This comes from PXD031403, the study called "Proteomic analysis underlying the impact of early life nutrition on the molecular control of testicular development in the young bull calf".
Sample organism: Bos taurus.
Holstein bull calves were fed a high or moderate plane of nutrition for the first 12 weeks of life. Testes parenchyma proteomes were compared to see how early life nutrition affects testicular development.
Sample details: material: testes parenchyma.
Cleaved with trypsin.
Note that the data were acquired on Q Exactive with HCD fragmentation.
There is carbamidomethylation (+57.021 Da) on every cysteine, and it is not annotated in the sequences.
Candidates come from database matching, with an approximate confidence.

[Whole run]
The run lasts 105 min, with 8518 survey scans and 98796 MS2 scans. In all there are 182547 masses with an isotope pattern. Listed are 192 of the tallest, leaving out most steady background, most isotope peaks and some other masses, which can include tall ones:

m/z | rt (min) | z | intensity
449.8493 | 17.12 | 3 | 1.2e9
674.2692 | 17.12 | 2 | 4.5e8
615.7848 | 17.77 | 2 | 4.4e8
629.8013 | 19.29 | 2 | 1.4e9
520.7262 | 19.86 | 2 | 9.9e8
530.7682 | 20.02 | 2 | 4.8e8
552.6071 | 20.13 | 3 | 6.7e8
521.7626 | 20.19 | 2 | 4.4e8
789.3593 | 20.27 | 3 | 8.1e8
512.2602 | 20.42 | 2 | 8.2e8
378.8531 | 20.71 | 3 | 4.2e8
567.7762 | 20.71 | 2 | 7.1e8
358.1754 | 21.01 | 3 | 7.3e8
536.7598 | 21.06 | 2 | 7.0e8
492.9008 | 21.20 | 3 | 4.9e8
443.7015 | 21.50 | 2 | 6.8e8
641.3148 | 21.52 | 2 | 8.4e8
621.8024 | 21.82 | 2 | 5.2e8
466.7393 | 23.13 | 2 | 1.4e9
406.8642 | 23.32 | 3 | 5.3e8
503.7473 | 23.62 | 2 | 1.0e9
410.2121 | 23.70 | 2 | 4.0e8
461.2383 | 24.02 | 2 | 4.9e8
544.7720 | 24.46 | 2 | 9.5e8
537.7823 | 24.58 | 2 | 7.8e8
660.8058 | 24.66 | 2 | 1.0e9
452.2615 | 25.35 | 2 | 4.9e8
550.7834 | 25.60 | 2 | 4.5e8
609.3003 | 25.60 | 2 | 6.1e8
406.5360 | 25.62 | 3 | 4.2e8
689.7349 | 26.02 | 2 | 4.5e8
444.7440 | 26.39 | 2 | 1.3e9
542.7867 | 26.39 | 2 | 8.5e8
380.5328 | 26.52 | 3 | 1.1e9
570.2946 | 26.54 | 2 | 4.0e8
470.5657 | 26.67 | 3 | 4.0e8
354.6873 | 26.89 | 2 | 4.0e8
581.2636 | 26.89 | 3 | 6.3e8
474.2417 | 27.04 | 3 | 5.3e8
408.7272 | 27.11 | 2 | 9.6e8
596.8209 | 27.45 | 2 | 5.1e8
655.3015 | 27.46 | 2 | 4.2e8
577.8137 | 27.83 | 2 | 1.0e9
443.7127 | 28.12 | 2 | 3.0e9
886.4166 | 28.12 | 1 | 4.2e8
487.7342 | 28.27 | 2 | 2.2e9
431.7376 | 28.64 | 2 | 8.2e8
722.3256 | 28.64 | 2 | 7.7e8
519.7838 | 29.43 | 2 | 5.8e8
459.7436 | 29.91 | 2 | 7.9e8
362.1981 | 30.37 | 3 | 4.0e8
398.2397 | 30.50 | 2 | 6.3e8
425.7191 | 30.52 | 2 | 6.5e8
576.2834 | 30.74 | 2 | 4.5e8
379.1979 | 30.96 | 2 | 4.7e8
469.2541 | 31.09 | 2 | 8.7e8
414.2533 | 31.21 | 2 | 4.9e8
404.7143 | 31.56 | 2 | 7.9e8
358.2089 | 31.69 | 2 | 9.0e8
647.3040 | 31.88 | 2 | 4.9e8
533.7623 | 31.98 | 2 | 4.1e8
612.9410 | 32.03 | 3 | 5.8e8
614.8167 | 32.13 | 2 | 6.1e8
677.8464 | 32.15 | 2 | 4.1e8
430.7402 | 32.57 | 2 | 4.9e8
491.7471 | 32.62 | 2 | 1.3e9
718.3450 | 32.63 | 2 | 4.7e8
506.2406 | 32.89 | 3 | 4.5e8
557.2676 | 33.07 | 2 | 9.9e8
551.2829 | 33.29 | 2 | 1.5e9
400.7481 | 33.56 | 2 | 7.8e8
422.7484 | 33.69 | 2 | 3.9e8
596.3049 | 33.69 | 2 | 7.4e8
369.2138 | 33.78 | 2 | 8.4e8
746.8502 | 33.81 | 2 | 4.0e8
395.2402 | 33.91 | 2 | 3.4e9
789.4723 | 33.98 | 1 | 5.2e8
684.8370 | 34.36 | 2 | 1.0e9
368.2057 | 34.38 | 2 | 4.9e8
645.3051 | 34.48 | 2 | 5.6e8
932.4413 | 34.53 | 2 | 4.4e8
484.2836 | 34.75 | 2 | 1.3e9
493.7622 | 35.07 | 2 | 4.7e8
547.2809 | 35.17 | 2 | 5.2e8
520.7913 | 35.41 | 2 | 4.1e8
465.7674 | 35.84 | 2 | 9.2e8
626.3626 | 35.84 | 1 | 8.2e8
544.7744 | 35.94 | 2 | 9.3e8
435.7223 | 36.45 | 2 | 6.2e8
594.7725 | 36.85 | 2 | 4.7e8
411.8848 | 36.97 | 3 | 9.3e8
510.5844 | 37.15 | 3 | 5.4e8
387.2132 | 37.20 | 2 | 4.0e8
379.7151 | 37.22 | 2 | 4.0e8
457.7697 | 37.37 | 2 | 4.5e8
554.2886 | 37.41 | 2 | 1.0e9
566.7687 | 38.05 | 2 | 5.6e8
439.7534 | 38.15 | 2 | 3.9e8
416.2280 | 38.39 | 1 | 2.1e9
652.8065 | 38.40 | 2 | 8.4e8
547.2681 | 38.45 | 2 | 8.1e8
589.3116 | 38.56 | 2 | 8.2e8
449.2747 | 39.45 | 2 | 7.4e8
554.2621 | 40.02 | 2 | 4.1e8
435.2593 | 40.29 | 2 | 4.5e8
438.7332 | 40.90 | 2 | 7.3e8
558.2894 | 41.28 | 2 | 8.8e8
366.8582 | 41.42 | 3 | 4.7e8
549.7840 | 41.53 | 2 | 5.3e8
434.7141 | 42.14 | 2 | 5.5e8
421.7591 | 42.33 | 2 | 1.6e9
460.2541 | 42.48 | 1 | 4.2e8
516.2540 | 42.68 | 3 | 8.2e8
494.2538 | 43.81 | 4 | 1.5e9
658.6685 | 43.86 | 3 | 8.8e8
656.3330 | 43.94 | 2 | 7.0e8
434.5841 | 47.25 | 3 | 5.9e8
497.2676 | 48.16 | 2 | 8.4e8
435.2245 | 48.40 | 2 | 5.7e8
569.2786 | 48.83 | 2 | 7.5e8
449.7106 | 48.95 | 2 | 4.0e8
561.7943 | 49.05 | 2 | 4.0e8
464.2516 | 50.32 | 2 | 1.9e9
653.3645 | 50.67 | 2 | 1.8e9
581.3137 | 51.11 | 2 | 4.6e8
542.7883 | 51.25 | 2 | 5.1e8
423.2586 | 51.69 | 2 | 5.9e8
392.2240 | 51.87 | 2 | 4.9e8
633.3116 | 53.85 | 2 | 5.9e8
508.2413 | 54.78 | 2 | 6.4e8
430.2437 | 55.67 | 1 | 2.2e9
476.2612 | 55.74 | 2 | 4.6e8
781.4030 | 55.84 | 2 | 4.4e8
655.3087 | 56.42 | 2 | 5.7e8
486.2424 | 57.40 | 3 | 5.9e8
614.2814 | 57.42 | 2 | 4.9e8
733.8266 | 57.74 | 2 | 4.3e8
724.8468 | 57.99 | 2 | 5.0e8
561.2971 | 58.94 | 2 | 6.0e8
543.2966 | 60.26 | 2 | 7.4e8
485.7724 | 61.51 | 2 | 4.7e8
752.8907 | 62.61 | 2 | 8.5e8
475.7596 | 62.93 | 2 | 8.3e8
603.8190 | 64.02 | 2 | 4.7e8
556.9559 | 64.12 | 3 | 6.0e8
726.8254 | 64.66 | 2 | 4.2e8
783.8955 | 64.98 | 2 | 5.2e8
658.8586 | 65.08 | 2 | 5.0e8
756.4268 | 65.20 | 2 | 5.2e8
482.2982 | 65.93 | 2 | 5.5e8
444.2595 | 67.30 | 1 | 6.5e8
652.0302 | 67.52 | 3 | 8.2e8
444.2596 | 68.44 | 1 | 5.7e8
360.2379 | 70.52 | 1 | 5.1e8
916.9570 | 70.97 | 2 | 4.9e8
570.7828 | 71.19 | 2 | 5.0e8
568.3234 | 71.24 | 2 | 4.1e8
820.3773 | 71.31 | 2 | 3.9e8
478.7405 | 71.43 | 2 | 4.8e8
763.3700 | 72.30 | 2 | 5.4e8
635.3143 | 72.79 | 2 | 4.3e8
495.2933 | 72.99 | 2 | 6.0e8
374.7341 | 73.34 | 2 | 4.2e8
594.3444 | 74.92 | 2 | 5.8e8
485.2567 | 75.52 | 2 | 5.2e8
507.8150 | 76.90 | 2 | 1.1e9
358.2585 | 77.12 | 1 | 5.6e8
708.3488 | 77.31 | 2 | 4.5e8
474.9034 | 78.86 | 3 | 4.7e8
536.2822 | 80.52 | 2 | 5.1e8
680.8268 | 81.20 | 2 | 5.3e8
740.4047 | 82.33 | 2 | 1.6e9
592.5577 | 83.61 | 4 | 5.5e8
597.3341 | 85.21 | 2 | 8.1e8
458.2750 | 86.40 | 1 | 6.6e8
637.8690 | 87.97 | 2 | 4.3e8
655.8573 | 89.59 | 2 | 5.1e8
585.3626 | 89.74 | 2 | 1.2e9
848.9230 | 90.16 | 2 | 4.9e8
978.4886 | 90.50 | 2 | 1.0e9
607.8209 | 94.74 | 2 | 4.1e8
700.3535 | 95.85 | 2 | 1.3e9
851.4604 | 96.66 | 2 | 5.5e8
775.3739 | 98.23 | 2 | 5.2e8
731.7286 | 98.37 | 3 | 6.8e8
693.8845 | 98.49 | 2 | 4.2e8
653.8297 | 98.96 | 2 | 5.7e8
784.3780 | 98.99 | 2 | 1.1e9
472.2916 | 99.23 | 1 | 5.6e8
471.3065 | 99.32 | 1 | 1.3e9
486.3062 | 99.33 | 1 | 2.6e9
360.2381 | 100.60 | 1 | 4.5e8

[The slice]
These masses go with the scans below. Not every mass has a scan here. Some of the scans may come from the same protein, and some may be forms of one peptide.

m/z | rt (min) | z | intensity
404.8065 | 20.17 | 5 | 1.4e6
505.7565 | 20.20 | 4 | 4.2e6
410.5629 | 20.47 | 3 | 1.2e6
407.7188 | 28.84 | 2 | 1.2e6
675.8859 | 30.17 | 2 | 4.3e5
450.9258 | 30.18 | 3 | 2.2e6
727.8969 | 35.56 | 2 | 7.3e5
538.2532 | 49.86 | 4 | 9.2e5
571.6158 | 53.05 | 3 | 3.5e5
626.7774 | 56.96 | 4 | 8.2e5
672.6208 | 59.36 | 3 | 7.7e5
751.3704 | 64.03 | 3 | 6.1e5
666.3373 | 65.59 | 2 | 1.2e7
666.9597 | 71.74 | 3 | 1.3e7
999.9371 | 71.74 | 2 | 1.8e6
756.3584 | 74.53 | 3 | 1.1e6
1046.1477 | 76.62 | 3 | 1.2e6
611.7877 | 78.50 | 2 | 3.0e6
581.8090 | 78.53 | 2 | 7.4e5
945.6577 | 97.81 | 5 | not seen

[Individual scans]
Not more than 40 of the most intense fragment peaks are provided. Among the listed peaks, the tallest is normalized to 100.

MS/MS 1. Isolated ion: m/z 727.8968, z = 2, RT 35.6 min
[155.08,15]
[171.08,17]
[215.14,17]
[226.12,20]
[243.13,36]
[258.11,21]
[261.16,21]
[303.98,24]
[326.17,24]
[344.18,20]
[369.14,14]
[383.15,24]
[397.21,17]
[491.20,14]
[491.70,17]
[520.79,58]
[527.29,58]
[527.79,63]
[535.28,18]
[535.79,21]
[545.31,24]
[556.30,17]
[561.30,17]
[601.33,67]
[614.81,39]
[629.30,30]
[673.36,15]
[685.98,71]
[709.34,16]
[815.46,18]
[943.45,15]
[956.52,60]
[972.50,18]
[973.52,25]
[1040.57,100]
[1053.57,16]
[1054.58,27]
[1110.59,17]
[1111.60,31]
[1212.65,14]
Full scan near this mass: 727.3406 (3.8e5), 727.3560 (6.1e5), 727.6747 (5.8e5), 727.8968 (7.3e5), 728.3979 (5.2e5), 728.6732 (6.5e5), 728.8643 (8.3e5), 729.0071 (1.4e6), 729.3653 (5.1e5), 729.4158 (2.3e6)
Top candidate: LETAPQTLPQQTK, 0.90
Labelled peaks: y5 (601.33) | y7 +TL (815.46) | y9 +PQ (1040.57) | y9^2+ (520.79) | y10 +A (1111.60) | y10^2+ (556.30) | y11 +T (1212.65) | b2 +LE (243.13) | b3 +T (344.18) | b3-18 (326.17) | b4-18 (397.21) | a2 (215.14)

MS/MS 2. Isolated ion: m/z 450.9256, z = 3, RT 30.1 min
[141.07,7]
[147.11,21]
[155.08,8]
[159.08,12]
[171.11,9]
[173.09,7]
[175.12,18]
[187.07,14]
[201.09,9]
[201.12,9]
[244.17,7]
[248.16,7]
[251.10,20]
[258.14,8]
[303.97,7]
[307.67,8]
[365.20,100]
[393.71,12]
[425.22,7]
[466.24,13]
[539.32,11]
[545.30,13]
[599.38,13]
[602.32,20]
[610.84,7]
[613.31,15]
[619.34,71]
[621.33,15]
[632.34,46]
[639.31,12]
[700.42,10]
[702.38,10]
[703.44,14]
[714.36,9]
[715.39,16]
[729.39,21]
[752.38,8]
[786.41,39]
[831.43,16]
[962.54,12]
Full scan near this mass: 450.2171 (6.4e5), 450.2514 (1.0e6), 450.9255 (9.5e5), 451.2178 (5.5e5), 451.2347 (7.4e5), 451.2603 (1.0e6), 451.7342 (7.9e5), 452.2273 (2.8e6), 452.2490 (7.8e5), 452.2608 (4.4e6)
Top candidate: IHTGRHFLLEK, 0.98
Labelled peaks: y1 +K (147.11) | y10^2+ (619.34) | b6 (702.38) | b7^2+ +F (425.22) | b8 +L (962.54) | y2-18 (258.14) | y10-17^2+ (610.84) | b7-18 (831.43)

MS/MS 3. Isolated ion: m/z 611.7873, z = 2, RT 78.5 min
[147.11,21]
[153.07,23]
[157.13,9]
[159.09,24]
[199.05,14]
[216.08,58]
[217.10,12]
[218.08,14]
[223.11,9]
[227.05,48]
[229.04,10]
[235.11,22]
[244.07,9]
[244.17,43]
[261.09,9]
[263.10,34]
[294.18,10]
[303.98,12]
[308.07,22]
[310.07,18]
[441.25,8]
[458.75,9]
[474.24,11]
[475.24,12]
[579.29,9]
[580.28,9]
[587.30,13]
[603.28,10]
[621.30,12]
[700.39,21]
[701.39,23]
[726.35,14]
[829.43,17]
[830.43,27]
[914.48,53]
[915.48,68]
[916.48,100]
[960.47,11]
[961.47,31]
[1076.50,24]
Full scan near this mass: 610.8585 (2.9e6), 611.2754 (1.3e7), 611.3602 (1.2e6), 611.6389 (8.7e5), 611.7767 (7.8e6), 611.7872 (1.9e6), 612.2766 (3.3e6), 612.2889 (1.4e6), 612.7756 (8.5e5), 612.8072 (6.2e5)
Top candidate: FDMELDDLPK, 0.99
Labelled peaks: y1 +K (147.11) | y2 +P (244.17) | y5 +DDL (587.30) | y6 +L (700.39) | y7 +E (829.43) | y8 +M (960.47) | b2 +FD (263.10) | a2 (235.11) | prec-17^2+ (603.28)

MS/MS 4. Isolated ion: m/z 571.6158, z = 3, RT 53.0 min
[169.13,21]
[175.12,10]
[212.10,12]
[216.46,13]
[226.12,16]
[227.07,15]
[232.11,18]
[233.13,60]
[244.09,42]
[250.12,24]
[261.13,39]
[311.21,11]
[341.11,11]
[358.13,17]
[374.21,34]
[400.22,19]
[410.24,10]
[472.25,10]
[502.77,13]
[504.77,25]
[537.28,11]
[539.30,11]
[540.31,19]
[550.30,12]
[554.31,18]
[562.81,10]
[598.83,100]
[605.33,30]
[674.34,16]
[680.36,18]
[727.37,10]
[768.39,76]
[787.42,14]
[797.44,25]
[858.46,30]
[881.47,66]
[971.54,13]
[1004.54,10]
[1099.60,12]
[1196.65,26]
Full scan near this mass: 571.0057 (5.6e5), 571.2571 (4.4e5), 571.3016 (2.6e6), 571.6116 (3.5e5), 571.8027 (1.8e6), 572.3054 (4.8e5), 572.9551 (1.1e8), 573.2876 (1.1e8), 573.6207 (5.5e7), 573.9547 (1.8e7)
Top candidate: CVLSSEHDSILPAER, 0.60
Labelled peaks: y1 +R (175.12) | y4 +PAE (472.25) | y13^2+ (727.37) | y14-17^2+ (768.39) | a2 (232.11)

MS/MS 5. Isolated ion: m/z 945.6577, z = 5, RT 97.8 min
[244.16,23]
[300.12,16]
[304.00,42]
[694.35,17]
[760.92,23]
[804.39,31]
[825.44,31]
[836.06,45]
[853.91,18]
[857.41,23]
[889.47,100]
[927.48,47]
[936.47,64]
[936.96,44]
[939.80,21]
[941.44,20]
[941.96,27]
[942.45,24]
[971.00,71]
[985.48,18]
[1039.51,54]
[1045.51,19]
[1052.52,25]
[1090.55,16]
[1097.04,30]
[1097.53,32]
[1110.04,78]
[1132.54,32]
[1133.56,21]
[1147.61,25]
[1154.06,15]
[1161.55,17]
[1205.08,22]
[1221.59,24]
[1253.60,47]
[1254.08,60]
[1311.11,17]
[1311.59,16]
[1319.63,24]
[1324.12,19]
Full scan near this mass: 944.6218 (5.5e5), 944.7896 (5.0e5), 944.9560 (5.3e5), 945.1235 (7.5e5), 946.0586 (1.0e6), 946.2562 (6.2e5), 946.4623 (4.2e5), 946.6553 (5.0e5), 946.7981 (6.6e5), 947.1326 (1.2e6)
Top candidate: RIEVEQALAHPYLEQYYDPSDEPVAEAPFKFDM(+15.99)ELDDLPK, 0.90
Labelled peaks: y2 +PK (244.16) | y16^2+ (941.44) | y18^2+ +PV (1039.51) | y20^2+ +DE (1161.55) | y21^2+ +S (1205.08) | y22^2+ +P (1253.60) | y22^3+ (836.06) | y23^2+ +D (1311.11) | b10 (1147.61) | b13^2+ +PYL (760.92) | b14^2+ +E (825.44) | b15^2+ +Q (889.47) | b16^2+ +Y (971.00) | b17^2+ +Y (1052.52) | b18^2+ +D (1110.04) | b22^2+ (1324.12) | y22-64^2+ (1221.59) | int DPS (300.12)

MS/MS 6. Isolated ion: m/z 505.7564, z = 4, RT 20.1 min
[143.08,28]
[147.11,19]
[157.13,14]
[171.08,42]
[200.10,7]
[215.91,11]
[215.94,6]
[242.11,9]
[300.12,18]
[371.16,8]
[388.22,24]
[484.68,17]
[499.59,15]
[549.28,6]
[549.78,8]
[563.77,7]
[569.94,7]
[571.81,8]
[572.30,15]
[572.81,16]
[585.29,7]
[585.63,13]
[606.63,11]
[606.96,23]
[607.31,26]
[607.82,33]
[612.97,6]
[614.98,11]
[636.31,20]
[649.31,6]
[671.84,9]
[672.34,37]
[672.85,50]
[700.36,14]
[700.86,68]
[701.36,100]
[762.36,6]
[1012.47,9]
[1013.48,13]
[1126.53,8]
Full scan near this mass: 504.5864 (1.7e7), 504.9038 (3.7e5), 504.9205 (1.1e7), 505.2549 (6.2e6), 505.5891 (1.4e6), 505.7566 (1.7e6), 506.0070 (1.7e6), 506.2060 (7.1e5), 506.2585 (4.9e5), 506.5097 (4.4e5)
Top candidate: LAQALHEM(+15.99)REQHDAQVK, 0.90
Labelled peaks: y1 +K (147.11) | y12^2+ (762.36) | y14^3+ +AL (569.94) | y16^3+ +AQ (636.31) | a2 (157.13)

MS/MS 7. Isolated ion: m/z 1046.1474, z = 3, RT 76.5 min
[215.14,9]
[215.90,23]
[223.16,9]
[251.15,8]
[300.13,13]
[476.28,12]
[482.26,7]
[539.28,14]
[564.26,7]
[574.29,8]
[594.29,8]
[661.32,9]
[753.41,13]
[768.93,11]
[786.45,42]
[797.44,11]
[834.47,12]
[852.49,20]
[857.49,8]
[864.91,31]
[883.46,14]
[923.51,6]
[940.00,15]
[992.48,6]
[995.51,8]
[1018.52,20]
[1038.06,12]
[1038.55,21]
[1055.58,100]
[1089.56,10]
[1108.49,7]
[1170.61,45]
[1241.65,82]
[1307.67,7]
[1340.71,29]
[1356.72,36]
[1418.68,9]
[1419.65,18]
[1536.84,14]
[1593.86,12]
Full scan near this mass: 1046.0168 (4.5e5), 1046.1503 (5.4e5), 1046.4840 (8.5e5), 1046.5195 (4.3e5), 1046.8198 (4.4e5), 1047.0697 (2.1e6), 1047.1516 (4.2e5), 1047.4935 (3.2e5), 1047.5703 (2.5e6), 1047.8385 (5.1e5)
Top candidate: HIDIDPNNAHILDGNATDLQAECDAFEK, 0.60
Labelled peaks: b2 +HI (251.15) | b5 +DID (594.29) | b10^2+ (564.26) | a2 (223.16)
Probable co-eluting peptide: TLLGDGPVVADPTAPNVTVTR [z=2] - b2 (215.14) | y4 (476.28) | b8 (753.41) | y7 (786.45) | b9 (852.49) | y8 (857.49) | b11 (1038.55) | y10 (1055.58) | y11 (1170.61) | y12 (1241.65) | y13 (1340.71) | y15 (1536.84) | y16 (1593.86)

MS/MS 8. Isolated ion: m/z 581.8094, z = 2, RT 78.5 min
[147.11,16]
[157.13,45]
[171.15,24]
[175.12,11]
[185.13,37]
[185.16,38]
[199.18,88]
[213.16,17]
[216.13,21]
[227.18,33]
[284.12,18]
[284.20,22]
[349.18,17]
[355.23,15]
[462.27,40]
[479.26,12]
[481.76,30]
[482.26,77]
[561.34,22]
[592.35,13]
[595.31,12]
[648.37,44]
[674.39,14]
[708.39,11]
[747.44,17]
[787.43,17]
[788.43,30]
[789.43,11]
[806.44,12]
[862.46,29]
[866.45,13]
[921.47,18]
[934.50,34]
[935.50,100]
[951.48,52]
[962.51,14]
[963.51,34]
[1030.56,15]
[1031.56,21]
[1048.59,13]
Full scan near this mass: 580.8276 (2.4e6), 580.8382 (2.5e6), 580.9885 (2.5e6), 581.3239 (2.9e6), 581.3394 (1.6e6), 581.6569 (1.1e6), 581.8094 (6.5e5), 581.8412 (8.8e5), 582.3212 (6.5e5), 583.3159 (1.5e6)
Top candidate: GALDDVIAFGGK, 0.90
Labelled peaks: y1 +K (147.11) | y5 (479.26) | y6 +I (592.35) | y8 +DV (806.44) | y9 +D (921.47) | y7-17 (674.39) | y8-18 (788.43)
Probable co-eluting peptide: AIVAIENPADVSVISSR [z=3] - y1 (175.12) | b2 (185.13) | b3 (284.20) | y3 (349.18) | b4 (355.23) | y4 (462.27) | y5 (561.34) | y6 (648.37) | y7 (747.44) | y8 (862.46) | y10 (1030.56)

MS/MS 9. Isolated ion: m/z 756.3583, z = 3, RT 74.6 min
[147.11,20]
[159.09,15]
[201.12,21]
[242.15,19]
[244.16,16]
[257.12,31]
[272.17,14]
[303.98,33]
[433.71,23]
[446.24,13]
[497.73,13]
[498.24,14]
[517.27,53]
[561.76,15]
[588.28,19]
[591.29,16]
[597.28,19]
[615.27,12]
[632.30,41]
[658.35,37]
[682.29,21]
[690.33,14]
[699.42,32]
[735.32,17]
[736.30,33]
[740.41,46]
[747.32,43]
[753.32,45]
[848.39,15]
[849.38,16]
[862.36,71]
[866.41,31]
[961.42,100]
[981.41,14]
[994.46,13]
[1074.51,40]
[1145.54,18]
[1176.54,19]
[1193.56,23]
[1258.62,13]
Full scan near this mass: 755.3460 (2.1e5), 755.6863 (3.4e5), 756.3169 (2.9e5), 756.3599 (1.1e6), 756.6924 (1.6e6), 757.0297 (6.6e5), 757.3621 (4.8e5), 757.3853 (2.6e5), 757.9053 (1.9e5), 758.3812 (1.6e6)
Top candidate: QFYDQALQQAIVDDDANNAK, 0.99
Labelled peaks: y1 +K (147.11) | y4 +NNA (446.24) | y5 +A (517.27) | y6 +D (632.30) | y7 +D (747.32) | y8 +D (862.36) | y9 +V (961.42) | y10 +I (1074.51) | y11 +A (1145.54) | b5 (682.29) | b6 +A (753.32) | b7 +L (866.41) | b8 +Q (994.46) | b10 +QA (1193.56) | y2-17 (201.12) | y6-17 (615.27) | b6-18 (735.32) | b6-17 (736.30) | b7-18 (848.39) | b7-17 (849.38) | b10-17 (1176.54) | int LQ (242.15) | int QQ (257.12)

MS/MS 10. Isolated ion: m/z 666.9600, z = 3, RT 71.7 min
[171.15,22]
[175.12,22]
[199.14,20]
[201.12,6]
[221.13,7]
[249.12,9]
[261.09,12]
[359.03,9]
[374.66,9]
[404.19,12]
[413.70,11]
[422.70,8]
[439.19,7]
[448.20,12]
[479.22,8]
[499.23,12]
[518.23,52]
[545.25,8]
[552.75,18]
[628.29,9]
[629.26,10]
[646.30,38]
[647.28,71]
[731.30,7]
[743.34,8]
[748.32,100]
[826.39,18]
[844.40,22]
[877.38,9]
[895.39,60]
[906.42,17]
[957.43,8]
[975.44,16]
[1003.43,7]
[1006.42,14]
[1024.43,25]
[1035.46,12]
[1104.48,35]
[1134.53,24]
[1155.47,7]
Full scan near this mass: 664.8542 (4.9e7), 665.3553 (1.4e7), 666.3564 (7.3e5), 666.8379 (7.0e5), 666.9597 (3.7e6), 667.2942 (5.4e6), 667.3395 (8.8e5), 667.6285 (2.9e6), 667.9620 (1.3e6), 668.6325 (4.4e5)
Top candidate: TPYHFPTMEFTENNDR, 0.99
Labelled peaks: y1 +R (175.12) | y3 +ND (404.19) | y4 +N (518.23) | y5 +E (647.28) | y6 +T (748.32) | y6^2+ (374.66) | y7 +F (895.39) | y7^2+ (448.20) | y8 +E (1024.43) | y9 +M (1155.47) | b4 (499.23) | b5 +F (646.30) | b7 +PT (844.40) | b7^2+ (422.70) | b8 +M (975.44) | b9 +E (1104.48) | b9^2+ (552.75) | y5-18 (629.26) | y6-17 (731.30) | y7-18 (877.38) | y7-18^2+ (439.19) | y8-18 (1006.42) | b5-18 (628.29) | b7-18 (826.39) | b7-18^2+ (413.70) | b8-18 (957.43) | b8-18^2+ (479.22) | int FT-28 (221.13) | int FT (249.12) | int ME (261.09) | int PYHF (545.25)

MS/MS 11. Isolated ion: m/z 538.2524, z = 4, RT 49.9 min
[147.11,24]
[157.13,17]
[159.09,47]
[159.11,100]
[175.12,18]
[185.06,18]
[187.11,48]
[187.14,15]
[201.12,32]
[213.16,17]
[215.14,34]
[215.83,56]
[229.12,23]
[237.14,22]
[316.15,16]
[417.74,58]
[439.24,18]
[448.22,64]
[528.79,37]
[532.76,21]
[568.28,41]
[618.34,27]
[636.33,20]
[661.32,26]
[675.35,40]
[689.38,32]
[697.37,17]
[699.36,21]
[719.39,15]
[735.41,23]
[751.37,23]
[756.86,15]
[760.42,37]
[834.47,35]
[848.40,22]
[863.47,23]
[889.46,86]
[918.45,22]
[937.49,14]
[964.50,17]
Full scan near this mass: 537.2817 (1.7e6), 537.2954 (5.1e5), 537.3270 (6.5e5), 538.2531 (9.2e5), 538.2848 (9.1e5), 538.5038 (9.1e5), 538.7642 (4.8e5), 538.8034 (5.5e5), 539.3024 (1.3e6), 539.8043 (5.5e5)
Top candidate: LDNLDEEWATEHAHQVSR, 0.90
Labelled peaks: y1 +R (175.12) | y6 (697.37) | y9^2+ +TEH (532.76) | y10^2+ +A (568.28) | y11^2+ +W (661.32) | b2 +LD (229.12) | a2 (201.12) | Imm-W (159.09)
Probable co-eluting peptide: SVEAAAELSAK [z=2] - y1 (147.11) | b2 (187.11) | b3 (316.15) | y6 (618.34) | y7 (689.38) | y8 (760.42) | y9 (889.46)

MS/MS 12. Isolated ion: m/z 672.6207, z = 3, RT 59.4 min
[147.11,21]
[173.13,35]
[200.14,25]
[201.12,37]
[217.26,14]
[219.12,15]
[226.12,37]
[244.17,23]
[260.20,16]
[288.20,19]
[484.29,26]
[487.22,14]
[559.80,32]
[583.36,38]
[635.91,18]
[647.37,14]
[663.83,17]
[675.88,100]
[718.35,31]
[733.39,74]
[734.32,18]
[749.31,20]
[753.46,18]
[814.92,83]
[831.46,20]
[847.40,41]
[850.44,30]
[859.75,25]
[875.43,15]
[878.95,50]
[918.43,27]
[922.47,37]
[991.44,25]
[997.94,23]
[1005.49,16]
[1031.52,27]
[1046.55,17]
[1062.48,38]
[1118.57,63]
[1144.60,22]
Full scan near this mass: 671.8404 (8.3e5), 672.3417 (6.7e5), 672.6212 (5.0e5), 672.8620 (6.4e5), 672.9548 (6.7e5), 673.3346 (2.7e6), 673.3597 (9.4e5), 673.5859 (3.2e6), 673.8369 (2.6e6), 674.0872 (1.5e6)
Top candidate: no confident match

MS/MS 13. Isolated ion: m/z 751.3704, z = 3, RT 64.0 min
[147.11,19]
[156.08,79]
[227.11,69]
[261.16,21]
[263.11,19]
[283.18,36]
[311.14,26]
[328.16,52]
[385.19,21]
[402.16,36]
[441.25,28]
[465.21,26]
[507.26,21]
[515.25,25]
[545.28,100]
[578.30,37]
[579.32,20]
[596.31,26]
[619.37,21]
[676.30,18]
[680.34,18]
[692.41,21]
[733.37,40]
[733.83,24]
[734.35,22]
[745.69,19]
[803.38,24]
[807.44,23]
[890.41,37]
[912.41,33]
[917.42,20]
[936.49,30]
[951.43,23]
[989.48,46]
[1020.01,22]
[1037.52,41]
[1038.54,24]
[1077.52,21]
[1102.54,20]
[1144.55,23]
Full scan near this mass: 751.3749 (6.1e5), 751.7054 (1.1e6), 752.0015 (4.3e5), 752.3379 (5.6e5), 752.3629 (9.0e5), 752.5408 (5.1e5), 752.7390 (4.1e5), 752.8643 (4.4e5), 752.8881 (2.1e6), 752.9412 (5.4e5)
Top candidate: VDLENRCQSLTEDLEFRK, 0.90
Labelled peaks: y1 +K (147.11) | y4 +EFR (579.32) | y5 +L (692.41) | y6 +D (807.44) | y7 +E (936.49) | y8 +T (1037.52) | prec-17^3+ (745.69)

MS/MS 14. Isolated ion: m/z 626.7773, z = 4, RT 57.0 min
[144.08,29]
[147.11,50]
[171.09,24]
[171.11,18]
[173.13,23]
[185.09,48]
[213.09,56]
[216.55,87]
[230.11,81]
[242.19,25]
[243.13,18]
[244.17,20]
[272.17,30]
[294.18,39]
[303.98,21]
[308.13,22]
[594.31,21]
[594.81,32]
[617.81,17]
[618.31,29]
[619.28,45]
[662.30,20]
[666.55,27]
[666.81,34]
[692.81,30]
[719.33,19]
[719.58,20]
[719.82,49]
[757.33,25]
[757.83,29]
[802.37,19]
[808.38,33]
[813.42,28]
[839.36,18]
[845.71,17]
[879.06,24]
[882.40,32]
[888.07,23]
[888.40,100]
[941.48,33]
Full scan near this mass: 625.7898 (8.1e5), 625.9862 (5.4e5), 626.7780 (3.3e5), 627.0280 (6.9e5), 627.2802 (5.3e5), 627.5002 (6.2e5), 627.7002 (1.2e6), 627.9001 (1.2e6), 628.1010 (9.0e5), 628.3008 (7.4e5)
Top candidate: TP(+15.99)YHFPTMEFTEN(+0.98)NDRTVCK, 0.25; alternatively TPYHFPTM(+15.99)EFTEN(+0.98)NDRTVCK, 0.15; alternatively TPYHFPTM(+15.99)EFTENN(+0.98)DRTVCK, 0.10; alternatively TPYHFP(+15.99)TMEFTEN(+0.98)NDRTVCK, 0.05
Same sequence; the site is what is uncertain.
Labelled peaks, assuming the first: y1 +K (147.11) | y10^2+ (619.28) | y11^2+ +F (692.81) | y12^2+ +E (757.33) | y12^2+ 13C (757.83)

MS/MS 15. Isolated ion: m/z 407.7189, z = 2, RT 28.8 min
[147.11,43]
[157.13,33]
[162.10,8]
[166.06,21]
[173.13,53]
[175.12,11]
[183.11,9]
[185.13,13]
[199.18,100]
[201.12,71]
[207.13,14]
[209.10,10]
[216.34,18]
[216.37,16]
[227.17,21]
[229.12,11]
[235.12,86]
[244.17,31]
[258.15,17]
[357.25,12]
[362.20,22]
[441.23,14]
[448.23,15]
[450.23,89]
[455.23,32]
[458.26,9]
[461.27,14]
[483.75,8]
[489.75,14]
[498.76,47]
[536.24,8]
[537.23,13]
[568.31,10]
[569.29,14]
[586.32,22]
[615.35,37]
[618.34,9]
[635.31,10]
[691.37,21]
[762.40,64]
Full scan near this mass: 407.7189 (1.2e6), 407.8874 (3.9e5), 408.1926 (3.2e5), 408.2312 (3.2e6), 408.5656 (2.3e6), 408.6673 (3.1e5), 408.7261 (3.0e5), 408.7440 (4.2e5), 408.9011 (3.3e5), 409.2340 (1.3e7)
Top candidate: DLQDVPK, 0.95
Labelled peaks: y1 +K (147.11) | y2 +P (244.17) | y4 +DV (458.26) | y5 +Q (586.32) | b2 +DL (229.12) | y5-18 (568.31) | y5-17 (569.29) | a2 (201.12)

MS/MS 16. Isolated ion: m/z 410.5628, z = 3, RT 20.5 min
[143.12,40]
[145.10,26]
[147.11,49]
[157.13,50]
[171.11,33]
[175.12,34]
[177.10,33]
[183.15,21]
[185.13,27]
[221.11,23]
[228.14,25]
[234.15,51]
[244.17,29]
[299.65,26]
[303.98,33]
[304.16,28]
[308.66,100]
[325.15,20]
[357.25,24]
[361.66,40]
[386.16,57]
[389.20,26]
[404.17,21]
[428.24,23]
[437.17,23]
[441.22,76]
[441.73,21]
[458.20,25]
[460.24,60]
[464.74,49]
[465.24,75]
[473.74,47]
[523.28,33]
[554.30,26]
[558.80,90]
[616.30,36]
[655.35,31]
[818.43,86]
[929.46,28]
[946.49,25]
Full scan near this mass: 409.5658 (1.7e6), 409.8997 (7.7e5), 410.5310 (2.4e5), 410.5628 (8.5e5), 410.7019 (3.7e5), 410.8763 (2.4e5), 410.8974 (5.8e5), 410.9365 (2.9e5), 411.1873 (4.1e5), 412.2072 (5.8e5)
Top candidate: IAVQTEKPESK, 0.99
Labelled peaks: y1 +K (147.11) | y2 +S (234.15) | y4 +PE (460.24) | y7 +TEK (818.43) | y8 +Q (946.49) | y8^2+ (473.74) | y9^2+ +V (523.28) | y10^2+ +A (558.80) | b2 +IA (185.13) | y8-17 (929.46) | y8-18^2+ (464.74) | y8-17^2+ (465.24) | a2 (157.13) | int AV-28 (143.12) | int AV (171.11) | int VQ (228.14)

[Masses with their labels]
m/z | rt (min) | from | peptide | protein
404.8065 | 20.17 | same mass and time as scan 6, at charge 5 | LAQALHEM(+15.99)REQHDAQVK | LMNB1
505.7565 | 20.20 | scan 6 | LAQALHEM(+15.99)REQHDAQVK | LMNB1
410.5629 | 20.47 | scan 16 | IAVQTEKPESK | PEAK1
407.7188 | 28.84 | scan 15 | DLQDVPK | NDUFAF7
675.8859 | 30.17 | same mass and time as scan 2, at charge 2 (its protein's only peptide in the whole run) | IHTGRHFLLEK | ZNF566 (rests on one peptide)
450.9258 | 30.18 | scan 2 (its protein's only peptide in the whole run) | IHTGRHFLLEK | ZNF566 (rests on one peptide)
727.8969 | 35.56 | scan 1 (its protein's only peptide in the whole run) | LETAPQTLPQQTK | CEP55 (rests on one peptide)
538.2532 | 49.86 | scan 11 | LDNLDEEWATEHAHQVSR | ODR4
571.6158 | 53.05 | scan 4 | CVLSSEHDSILPAER (uncertain) | Uncharacterized protein MGC140080 (Q1LZH4), if the peptide is right
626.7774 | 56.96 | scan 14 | TP(+15.99)YHFPTMEFTEN(+0.98)NDRTVCK (only a guess) | CLU, if the peptide is right
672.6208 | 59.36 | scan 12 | unlabelled | -
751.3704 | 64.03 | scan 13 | VDLENRCQSLTEDLEFRK | LMNB1
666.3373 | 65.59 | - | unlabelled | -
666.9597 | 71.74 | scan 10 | TPYHFPTMEFTENNDR | CLU
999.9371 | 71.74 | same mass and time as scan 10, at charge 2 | TPYHFPTMEFTENNDR | CLU
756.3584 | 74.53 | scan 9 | QFYDQALQQAIVDDDANNAK | CD81
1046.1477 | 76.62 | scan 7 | HIDIDPNNAHILDGNATDLQAECDAFEK (uncertain) | GNPDA2, if the peptide is right
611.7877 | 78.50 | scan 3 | FDMELDDLPK | MAPK1
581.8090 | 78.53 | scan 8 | GALDDVIAFGGK | PEAK1
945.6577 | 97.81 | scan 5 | RIEVEQALAHPYLEQYYDPSDEPVAEAPFKFDM(+15.99)ELDDLPK | MAPK1

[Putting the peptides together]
- Scans 3 and 5: 2 peptides of Mitogen-activated protein kinase 1 (MAPK1, P46196). These scans cover residues 301-340 of its 360 residues.
- Scans 6 and 13: 2 peptides of Lamin-B1 (LMNB1, A7YY47). These scans cover residues 192-209 and 242-258 of its 586 residues.
- Scans 8 and 16: 2 peptides of Inactive tyrosine-protein kinase PEAK1 (PEAK1, E1B8H0). These scans cover residues 428-438 and 1130-1141 of its 1747 residues.